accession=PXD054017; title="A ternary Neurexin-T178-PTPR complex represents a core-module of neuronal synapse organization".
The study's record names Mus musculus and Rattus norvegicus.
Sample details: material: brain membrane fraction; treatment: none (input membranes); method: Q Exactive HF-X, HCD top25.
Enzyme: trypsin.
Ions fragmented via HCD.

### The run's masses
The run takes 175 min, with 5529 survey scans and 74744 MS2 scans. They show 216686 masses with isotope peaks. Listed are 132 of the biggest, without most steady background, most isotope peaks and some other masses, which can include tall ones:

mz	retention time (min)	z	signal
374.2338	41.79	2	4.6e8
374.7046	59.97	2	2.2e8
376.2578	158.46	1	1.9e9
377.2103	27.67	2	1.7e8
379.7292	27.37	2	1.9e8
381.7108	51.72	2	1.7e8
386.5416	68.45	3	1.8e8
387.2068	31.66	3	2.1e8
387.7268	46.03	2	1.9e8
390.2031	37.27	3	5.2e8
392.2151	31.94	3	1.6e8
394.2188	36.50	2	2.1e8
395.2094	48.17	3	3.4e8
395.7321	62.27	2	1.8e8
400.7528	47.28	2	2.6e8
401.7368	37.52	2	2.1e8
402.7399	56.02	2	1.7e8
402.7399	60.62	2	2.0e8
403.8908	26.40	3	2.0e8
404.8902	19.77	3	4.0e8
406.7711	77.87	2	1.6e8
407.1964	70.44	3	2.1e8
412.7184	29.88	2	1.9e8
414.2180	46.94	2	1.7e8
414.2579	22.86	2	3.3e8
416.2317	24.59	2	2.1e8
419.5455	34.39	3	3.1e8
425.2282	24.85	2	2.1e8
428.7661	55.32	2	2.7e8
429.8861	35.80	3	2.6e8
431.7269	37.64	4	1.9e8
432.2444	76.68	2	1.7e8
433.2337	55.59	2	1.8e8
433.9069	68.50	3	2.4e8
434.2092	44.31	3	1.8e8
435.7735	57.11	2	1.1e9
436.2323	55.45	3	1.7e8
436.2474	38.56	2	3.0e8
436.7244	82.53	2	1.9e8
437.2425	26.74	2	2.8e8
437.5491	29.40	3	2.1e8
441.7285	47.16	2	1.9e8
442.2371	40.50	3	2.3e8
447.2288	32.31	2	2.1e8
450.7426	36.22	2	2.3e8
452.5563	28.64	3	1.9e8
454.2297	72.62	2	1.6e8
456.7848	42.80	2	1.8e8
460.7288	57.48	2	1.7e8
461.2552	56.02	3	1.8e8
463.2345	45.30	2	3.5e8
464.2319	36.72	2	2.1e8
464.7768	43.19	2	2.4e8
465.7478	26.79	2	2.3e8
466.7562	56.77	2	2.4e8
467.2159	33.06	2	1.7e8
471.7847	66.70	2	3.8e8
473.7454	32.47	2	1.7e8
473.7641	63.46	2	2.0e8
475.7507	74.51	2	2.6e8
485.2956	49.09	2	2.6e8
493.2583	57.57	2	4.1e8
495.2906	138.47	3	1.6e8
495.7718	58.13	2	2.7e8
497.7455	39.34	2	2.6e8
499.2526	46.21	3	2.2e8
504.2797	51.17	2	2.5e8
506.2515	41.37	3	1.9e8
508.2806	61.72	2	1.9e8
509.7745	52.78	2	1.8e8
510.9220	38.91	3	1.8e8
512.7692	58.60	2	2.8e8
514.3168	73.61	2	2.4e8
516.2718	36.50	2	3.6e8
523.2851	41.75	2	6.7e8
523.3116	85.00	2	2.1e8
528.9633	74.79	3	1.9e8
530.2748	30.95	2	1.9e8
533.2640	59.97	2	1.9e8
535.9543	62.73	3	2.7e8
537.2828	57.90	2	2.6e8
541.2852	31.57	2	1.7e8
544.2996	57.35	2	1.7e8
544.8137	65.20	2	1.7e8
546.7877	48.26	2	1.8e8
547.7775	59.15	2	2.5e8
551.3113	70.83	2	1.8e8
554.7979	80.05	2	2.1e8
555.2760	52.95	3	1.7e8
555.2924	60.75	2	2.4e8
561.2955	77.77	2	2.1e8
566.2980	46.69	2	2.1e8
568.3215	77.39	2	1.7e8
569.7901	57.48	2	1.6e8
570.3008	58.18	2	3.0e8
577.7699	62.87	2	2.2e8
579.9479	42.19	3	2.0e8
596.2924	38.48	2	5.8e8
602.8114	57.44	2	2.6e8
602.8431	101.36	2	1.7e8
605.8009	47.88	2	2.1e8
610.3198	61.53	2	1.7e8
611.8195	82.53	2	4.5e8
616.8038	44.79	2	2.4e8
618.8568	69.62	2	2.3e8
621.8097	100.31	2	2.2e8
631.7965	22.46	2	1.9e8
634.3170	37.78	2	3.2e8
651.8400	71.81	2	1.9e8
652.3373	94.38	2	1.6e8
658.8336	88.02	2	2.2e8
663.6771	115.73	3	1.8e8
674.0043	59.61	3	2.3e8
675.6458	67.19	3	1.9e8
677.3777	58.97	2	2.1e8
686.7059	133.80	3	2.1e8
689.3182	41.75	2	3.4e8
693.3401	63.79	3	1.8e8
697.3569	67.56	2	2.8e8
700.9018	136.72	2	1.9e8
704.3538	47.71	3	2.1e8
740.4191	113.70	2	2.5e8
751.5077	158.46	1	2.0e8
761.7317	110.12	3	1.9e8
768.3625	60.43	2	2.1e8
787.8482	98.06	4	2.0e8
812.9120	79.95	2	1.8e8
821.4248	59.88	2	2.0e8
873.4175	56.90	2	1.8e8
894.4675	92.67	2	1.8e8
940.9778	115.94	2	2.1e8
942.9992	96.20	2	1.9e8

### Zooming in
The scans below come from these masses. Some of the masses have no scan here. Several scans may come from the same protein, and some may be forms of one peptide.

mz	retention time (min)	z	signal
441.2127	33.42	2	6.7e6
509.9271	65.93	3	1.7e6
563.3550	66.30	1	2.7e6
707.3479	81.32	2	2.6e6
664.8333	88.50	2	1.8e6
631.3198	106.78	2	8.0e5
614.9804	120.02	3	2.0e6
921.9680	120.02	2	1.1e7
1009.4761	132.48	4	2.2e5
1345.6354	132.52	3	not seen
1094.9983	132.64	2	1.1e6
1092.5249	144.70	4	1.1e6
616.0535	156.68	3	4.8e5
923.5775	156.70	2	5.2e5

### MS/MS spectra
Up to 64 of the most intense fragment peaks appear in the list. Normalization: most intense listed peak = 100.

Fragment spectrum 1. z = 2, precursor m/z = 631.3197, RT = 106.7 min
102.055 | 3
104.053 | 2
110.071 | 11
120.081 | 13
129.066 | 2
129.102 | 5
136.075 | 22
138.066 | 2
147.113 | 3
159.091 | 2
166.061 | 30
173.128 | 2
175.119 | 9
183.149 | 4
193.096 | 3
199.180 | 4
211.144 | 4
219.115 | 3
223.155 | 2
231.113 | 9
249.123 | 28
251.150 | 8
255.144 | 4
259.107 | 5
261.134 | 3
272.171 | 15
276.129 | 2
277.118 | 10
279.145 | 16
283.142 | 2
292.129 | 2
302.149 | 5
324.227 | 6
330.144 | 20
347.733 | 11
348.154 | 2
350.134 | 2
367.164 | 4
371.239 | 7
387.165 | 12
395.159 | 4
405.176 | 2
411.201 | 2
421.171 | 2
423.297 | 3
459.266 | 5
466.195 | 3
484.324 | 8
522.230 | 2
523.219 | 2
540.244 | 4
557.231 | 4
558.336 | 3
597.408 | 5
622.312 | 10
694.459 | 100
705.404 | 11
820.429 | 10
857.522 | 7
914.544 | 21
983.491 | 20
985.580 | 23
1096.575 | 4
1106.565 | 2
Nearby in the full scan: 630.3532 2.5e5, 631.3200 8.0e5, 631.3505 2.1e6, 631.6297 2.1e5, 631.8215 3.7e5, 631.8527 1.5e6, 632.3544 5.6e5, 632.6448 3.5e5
Ions assigned:
ion	m/z
b1	166.061
imm. Y	136.075
y8	983.491
b2	279.145
imm. F	120.081
imm. H	110.071
y6	705.404
y7	820.429
parent-H2O^2	622.312
y1	175.119
a2	251.150
y4	459.266
y9	1096.575
b4	557.231
b2-H2O	261.134
y5	558.336
a1	138.066
Best hit: [Formyl]-HLYDFVGNIR (prob. 85%)

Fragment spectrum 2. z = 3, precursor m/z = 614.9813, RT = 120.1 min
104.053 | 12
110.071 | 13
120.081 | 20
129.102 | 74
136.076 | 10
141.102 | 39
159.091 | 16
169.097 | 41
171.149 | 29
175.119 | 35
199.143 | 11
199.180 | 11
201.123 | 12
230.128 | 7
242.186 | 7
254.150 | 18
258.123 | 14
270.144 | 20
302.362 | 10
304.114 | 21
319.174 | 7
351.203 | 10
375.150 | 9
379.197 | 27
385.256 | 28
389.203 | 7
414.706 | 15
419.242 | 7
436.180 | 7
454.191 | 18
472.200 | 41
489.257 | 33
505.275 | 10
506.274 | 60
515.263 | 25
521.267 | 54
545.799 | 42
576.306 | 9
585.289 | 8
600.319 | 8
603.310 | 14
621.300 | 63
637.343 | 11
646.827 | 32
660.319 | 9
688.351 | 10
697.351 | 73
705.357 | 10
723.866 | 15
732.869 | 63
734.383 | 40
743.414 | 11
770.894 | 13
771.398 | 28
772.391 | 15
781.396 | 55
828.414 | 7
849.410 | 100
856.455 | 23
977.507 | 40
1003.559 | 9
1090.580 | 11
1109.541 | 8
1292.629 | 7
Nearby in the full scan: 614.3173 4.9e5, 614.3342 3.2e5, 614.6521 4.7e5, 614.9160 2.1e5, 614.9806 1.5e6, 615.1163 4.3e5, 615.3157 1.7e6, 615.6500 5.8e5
Ions assigned:
ion	m/z
y7	849.410
y12^2	697.351
y13^2	732.869
y5	621.300
y4	506.274
y14^2	781.396
y14^3	521.267
y9^2	545.799
int. PATSD	472.200
int. PA	169.097
y6	734.383
y8	977.507
int. PA-CO	141.102
y1	175.119
y8^2	489.257
y11^2	646.827
b4	379.197
int. TSD	304.114
int. PAT	270.144
a3	254.150
y14-H2O^2	772.391
y13-H2O^2	723.866
y10^2	603.310
int. SL	201.123
imm. M	104.053
y9	1090.580
y12-H2O^2	688.351
a4	351.203
int. ATSD	375.150
b11	1109.541
int. PATSDI	585.289
y3	419.242
int. IK	242.186
Best hit: [Gln->pyro-Glu]-QGLPATSDIKDIDSLMR (prob. 99%)

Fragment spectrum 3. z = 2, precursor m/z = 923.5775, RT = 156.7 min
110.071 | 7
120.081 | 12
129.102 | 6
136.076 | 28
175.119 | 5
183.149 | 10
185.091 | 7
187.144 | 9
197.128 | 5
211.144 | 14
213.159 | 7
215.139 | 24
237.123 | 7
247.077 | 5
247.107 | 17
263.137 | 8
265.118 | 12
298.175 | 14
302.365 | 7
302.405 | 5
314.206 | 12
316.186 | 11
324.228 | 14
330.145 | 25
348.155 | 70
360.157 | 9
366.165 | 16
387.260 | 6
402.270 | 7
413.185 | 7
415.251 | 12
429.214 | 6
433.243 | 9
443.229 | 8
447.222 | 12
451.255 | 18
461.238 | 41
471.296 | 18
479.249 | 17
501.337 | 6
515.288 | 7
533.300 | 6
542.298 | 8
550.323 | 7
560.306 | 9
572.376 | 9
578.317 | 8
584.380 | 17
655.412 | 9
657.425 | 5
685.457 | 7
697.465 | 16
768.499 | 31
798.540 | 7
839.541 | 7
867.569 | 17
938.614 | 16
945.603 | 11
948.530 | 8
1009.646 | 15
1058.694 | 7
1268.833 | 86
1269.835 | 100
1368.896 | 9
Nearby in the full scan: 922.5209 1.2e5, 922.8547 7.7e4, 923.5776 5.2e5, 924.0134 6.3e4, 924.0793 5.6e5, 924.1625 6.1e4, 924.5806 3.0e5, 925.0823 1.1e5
Ions assigned:
ion	m/z
y12 isotope	1269.835
y12	1268.833
b3-H2O	348.155
b4-H2O	461.238
imm. Y	136.076
int. TL	215.139
int. PLLF	471.296
a4	451.255
b4	479.249
b2-H2O	247.107
int. PLLFI	584.380
int. PLLFIL	697.465
b3	366.165
int. PL	211.144
int. TTL-H2O	298.175
int. PLL	324.228
b2	265.118
int. TTLV	415.251
imm. F	120.081
y3-NH3	314.206
int. TTL	316.186
y9	945.603
int. PL-CO	183.149
y6	572.376
int. TL-CO	187.144
b5-H2O	560.306
b5	578.317
a2	237.123
y10	1058.694
a5	550.323
y4	402.270
y8	798.540
y7	685.457
int. LV	213.159
y5	501.337
y1-H2O	129.102
int. VP	197.128
Best hit: YTTLVPLLFILAVAAIK (prob. 99%)

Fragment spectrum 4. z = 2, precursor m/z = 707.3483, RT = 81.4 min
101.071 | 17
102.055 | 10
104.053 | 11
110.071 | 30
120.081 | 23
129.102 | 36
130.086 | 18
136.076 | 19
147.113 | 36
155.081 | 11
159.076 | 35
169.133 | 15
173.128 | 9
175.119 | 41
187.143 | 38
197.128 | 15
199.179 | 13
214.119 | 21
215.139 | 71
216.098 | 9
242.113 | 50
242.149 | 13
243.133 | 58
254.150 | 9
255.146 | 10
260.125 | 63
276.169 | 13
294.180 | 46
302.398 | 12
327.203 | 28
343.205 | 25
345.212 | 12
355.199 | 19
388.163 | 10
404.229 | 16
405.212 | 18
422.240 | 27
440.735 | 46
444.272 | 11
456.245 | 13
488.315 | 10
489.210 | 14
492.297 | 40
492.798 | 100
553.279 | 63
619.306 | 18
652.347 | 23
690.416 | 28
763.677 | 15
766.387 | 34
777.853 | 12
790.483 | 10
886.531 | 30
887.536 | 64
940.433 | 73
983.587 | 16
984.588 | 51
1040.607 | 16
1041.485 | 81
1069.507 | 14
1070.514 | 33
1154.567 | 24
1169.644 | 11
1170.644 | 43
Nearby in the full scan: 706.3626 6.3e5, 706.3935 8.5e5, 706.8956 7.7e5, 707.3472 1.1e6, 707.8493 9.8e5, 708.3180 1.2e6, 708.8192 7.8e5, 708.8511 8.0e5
Ions assigned:
ion	m/z
y8	1041.485
y7	940.433
y4	553.279
b3	260.125
b3-H2O	242.113
y2	294.180
y1-H2O	129.102
y1	147.113
b2	159.076
y6	766.387
y3	422.240
y9	1154.567
y5	652.347
imm. F	120.081
b4-H2O	355.199
y3-NH3	405.212
y1-NH3	130.086
y10-H2O^2	619.306
imm. Q	101.071
y3-H2O	404.229
int. TC[Propionamide]NV	489.210
y2-H2O	276.169
b5-H2O	456.245
imm. M	104.053
int. C[Propionamide]NV	388.163
Best hit: TGTLTC[Propionamide]NVMQFK (prob. 90%)

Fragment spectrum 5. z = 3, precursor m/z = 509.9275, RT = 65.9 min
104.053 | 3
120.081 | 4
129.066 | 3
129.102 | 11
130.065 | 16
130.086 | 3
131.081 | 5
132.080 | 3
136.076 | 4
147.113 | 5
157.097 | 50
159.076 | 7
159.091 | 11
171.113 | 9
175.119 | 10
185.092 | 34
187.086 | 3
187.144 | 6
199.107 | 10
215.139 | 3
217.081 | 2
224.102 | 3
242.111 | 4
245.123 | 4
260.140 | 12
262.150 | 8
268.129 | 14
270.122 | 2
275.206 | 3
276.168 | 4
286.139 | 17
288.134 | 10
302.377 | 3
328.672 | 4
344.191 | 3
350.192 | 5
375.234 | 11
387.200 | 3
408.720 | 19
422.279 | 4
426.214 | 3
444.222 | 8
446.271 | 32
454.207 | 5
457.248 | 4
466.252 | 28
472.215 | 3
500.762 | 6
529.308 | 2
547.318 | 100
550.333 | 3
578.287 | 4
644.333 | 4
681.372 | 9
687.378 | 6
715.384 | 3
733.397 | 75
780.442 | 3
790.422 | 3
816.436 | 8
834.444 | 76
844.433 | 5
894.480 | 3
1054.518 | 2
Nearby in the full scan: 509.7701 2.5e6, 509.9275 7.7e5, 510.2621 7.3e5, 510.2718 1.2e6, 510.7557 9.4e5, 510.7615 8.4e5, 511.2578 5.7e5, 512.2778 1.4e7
Relative to scan 4, the neutral mass is about 114.08 Da heavier. Shared peaks include scan 4's b2 and y1. Shifted by that mass: that scan's y7 to 1054.518 (y8 here).
Ions assigned:
ion	m/z
y1-H2O	129.102
y5	681.372
b2	159.076
a2	131.081
y1	147.113
y9^2	578.287
imm. F	120.081
y3	422.279
b3-H2O	242.111
y7	894.480
y1-NH3	130.086
imm. M	104.053
y2	275.206
y4	550.333
y6	780.442
y8	1054.518
Best hit: TGTLTC[Carbamidomethyl]NVMQFKK (prob. 90%)
Probable co-eluting peptide: SPTWTALSR [z=2] - y1 175.119, b2 185.092, y2 262.150, b3 286.139, y3 375.234, y4 446.271, b4 472.215, y5 547.318, y6 733.397, y7 834.444

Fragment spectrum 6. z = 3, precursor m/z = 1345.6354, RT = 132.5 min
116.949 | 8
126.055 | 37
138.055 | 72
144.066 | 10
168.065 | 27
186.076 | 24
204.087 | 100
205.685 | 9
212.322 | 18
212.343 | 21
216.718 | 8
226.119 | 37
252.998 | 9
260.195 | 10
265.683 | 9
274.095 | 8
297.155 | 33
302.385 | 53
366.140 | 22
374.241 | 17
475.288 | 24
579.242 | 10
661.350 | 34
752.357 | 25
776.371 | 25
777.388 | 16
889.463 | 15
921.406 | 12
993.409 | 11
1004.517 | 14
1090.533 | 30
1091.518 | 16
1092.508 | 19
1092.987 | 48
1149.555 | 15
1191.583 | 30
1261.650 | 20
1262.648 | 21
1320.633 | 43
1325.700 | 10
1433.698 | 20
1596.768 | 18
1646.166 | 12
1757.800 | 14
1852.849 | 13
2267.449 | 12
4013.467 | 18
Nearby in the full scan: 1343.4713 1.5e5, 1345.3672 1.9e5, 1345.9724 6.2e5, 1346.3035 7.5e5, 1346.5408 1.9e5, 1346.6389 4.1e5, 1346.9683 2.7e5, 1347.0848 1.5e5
Ions assigned:
ion	m/z
y12	1320.633
y6	661.350
int. PQA	297.155
y11	1191.583
y10	1090.533
b7	752.357
y7	776.371
y4	475.288
b12 isotope	1262.648
b12	1261.650
y13	1433.698
y19^2	1092.508
y14	1596.768
y3	374.241
y8	889.463
y2	260.195
Best hit: VTN[Deamidated]GEHLPADLLSLSSSEPQAMC[Carbamidomethyl]YIETSNLDGETNLK (prob. 90%)

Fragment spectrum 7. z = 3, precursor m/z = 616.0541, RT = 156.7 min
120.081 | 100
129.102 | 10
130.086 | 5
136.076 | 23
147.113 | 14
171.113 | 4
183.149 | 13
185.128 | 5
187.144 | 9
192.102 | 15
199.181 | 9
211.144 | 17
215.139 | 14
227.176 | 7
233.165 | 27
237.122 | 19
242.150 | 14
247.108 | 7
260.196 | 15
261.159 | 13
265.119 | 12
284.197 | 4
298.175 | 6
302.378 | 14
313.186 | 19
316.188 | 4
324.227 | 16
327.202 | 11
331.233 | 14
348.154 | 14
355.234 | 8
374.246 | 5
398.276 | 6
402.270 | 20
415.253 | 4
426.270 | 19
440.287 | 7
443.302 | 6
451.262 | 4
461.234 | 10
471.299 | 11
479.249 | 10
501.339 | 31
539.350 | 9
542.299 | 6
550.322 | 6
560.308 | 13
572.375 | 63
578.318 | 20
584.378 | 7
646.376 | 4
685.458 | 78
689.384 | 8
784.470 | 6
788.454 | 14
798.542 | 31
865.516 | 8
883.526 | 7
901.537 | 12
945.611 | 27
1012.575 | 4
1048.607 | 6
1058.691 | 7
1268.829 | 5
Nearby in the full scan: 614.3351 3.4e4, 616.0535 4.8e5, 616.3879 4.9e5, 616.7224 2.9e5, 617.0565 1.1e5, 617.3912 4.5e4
The same neutral mass as scan 3, in a different charge state and at about the same time. Recurring here: that scan's y4, y5, y6, y7, y8, y9, y10 and y12.
Ions assigned:
ion	m/z
imm. F	120.081
y7	685.458
y6	572.375
y8	798.542
y5	501.339
y9	945.611
int. LF-CO	233.165
imm. Y	136.076
b5	578.318
y4	402.270
int. AVAA	313.186
a2	237.122
int. PL	211.144
int. PLL	324.227
y2	260.196
int. TL	215.139
b7	788.454
int. AVA	242.150
y3	331.233
b3-H2O	348.154
y1	147.113
int. LF	261.159
b5-H2O	560.308
int. PL-CO	183.149
b8	901.537
b2	265.119
int. PLLF	471.299
b4	479.249
y1-H2O	129.102
b4-H2O	461.234
int. TL-CO	187.144
int. LL-CO	199.181
int. LAVA	355.234
y10	1058.691
b2-H2O	247.108
int. LL	227.176
b8-H2O	883.526
int. PLLFI	584.378
b9	1048.607
a5	550.322
int. TTL-H2O	298.175
y12	1268.829
y1-NH3	130.086
int. LLF	374.246
int. LA	185.128
int. TTL	316.188
int. TTLV	415.253
int. AV	171.113
int. LAV	284.197
Best hit: YTTLVPLLFILAVAAIK (prob. 99%)

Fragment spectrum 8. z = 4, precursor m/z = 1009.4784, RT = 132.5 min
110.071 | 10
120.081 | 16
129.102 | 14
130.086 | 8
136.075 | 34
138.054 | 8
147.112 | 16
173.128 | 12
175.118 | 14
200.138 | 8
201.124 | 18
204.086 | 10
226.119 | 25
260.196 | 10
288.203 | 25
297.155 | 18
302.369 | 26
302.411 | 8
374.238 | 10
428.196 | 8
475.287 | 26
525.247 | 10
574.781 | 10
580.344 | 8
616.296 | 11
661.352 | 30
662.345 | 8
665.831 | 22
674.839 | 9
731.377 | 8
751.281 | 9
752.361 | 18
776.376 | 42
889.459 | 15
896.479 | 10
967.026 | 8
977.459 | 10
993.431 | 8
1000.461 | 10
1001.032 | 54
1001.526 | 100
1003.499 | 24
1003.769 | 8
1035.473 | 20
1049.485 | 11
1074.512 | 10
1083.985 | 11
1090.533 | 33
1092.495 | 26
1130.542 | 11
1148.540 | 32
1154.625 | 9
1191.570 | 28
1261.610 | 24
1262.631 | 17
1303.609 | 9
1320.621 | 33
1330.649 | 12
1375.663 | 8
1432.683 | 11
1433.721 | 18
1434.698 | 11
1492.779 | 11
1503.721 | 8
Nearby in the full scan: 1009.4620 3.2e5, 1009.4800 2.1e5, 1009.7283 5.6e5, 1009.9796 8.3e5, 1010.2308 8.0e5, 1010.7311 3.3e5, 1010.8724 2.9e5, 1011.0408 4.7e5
Same neutral mass as scan 6, at another charge and at about the same time. Shared peaks include that scan's y6, y7, y8, y10, y11, y12, y13 and y19^2.
Ions assigned:
ion	m/z
y7	776.376
imm. Y	136.075
y12	1320.621
y10	1090.533
b11	1148.540
y6	661.352
y11	1191.570
y19^2	1092.495
y4	475.287
int. PQ	226.119
y9	1003.499
b13-H2O^2	665.831
b10	1035.473
b2	201.124
int. PQA	297.155
y13	1433.721
b7	752.361
y1	147.112
y8	889.459
y1-H2O	129.102
a2	173.128
b13-H2O	1330.649
b11-H2O	1130.542
y19-NH3^2	1083.985
b11^2	574.781
imm. H	110.071
y3	374.238
y2	260.196
b21^2	1074.512
y12-NH3	1303.609
b13^2	674.839
int. PQAMC[Carbamidomethyl]Y	751.281
b14^2	731.377
y6 isotope	662.345
y1-NH3	130.086
int. PQAM	428.196
Best hit: VTN[Deamidated]GEHLPADLLSLSSSEPQAMC[Carbamidomethyl]YIETSNLDGETNLK (prob. 75%)

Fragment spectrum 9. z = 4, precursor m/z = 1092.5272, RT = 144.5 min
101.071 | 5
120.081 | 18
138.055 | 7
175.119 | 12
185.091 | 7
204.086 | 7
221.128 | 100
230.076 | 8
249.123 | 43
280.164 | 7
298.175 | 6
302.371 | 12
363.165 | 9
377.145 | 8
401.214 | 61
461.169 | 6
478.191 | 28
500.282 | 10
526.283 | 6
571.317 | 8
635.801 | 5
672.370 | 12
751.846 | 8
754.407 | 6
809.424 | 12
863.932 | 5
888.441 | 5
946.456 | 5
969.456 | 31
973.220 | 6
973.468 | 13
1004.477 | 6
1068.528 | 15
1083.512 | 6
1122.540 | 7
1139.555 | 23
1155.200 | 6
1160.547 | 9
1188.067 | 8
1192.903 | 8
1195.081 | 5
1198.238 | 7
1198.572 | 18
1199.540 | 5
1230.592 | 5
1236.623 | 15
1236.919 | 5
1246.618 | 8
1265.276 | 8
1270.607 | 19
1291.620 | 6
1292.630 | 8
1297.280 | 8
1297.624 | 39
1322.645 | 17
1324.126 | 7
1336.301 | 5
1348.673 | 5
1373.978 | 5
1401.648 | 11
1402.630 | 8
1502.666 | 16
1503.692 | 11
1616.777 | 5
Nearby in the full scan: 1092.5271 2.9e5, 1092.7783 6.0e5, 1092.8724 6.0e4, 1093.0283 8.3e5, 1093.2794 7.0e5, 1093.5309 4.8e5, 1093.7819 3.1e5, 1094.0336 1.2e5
Ions assigned:
ion	m/z
a2	221.128
y3	401.214
b2	249.123
y8	969.456
b4	478.191
y10	1139.555
y11	1270.607
y31^3 isotope	1198.572
imm. F	120.081
y23^2	1322.645
y13	1502.666
y9	1068.528
y6	672.370
y7	809.424
y1	175.119
y13 isotope	1503.692
y12	1401.648
y4	500.282
y30^3	1160.547
b3	363.165
int. ND	230.076
y34^3	1297.280
y20^2	1188.067
int. FND	377.145
y12 isotope	1402.630
y5	571.317
y13^2	751.846
int. PS	185.091
y10-NH3	1122.540
y31^3	1198.238
int. PSL-H2O	280.164
int. PSL	298.175
b4-NH3	461.169
int. PSLLD	526.283
y11^2	635.801
b11	1230.592
y16^2	946.456
y28-H2O^2	1616.777
b8	888.441
imm. Q	101.071
Best hit: TFNDPSLLDNLQNNHPTAPIIC[Carbamidomethyl]EFLTMMAVC[Carbamidomethyl]HTAVPER (prob. 99%)

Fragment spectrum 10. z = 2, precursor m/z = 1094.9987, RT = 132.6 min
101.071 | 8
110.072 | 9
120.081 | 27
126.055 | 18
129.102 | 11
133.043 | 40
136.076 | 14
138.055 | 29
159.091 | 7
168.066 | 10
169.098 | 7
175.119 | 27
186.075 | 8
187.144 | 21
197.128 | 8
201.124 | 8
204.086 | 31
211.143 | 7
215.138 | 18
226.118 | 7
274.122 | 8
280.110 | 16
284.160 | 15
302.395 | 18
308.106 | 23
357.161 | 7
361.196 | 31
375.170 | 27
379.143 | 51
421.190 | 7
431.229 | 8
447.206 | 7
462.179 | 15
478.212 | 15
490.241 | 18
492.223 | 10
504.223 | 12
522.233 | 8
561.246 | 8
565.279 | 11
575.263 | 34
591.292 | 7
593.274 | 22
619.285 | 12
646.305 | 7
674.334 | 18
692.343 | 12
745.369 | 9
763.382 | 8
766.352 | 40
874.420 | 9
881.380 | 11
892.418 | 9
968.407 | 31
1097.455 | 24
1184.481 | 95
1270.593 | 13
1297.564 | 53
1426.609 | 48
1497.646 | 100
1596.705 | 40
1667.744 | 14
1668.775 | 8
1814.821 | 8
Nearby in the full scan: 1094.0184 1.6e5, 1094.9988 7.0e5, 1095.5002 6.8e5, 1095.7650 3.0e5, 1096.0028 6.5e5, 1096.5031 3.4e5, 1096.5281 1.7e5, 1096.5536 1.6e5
Ions assigned:
ion	m/z
y12	1497.646
y9	1184.481
y10	1297.564
int. C[Carbamidomethyl]FA	379.143
y11	1426.609
imm. C(cam)	133.043
y13	1596.705
y5	766.352
b5-H2O	575.263
y7	968.407
y2	361.196
y1	175.119
imm. F	120.081
b3	375.170
y8	1097.455
int. C[Carbamidomethyl]F	308.106
b5	593.274
a2	187.144
b2	215.138
b6-H2O	674.334
y3	490.241
int. C[Carbamidomethyl]F-CO	280.110
int. C[Carbamidomethyl]FAV	478.212
y14	1667.744
y4	619.285
b4-H2O	504.223
b6	692.343
a5	565.279
y6	881.380
int. LC[Carbamidomethyl]FA	492.223
b7-H2O	745.369
b8	892.418
b8-H2O	874.420
int. IS	201.124
y15	1814.821
b4	522.233
y14 isotope	1668.775
int. LC[Carbamidomethyl]	274.122
b7	763.382
b2-H2O	197.128
imm. W	159.091
int. LC[Carbamidomethyl]F	421.190
b3-H2O	357.161
Best hit: TLC[Carbamidomethyl]FAVAEISESDFEEWR (prob. 99%)

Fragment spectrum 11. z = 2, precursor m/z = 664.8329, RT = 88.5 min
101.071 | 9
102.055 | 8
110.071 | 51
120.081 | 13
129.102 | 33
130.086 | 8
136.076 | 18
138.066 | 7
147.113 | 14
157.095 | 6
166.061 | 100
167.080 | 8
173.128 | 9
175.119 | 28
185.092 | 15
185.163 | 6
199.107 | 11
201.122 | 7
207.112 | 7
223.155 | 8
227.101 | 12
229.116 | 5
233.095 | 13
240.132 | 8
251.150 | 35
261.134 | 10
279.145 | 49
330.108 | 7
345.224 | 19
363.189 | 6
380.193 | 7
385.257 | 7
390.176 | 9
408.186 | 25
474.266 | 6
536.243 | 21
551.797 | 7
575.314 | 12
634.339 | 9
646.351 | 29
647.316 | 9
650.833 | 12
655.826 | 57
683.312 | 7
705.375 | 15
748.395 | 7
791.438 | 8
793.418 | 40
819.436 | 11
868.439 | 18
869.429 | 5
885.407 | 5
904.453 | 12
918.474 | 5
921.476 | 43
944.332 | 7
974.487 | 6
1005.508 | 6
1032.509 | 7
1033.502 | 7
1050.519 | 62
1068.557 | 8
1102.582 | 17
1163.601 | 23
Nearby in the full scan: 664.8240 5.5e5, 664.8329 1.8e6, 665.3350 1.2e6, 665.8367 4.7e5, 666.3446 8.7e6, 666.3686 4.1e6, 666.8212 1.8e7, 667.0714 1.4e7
Ions assigned:
ion	m/z
b1	166.061
y9	1050.519
parent-H2O^2	655.826
imm. H	110.071
b2	279.145
y8	921.476
y7	793.418
a2	251.150
y6	646.351
y1	175.119
b3	408.186
y10	1163.601
b4	536.243
y3	345.224
imm. F	120.081
y5	575.314
y8-NH3	904.453
b2-H2O	261.134
b3-H2O	390.176
imm. Q	101.071
imm. E	102.055
a3	380.193
a1	138.066
y9-NH3	1033.502
y9-H2O	1032.509
b5	683.312
y4	474.266
Best hit: [Formyl]-HLEQFATEGLR (prob. 85%)

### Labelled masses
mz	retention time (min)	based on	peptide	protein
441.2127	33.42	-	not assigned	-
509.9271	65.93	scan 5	TGTLTC[Carbamidomethyl]NVMQFKK	Atp8a1
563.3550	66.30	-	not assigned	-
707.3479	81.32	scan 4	TGTLTC[Propionamide]NVMQFK	Atp8a1
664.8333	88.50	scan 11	[Formyl]-HLEQFATEGLR	Atp8a1
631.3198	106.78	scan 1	[Formyl]-HLYDFVGNIR	Atp8a1
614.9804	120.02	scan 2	[Gln->pyro-Glu]-QGLPATSDIKDIDSLMR	Atp8a1
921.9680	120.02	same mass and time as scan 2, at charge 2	[Gln->pyro-Glu]-QGLPATSDIKDIDSLMR	Atp8a1
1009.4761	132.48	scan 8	VTN[Deamidated]GEHLPADLLSLSSSEPQAMC[Carbamidomethyl]YIETSNLDGETNLK (uncertain)	Atp8a1, if the peptide is right
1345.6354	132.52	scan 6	VTN[Deamidated]GEHLPADLLSLSSSEPQAMC[Carbamidomethyl]YIETSNLDGETNLK	Atp8a1
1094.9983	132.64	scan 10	TLC[Carbamidomethyl]FAVAEISESDFEEWR	Atp8a1
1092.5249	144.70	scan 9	TFNDPSLLDNLQNNHPTAPIIC[Carbamidomethyl]EFLTMMAVC[Carbamidomethyl]HTAVPER	Atp8a1
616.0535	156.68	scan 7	YTTLVPLLFILAVAAIK	Atp8a1
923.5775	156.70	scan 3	YTTLVPLLFILAVAAIK	Atp8a1

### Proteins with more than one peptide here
- Scans 1, 2, 3, 4, 5, 6, 7, 9, 10 and 11: 9 peptides of Phospholipid-transporting ATPase IA (Atp8a1, P70704). These scans cover residues 99-115, 159-195, 198-214, 227-236, 411-423, 457-494 and 595-623 of its 1164 residues. Scan 8 may belong here too.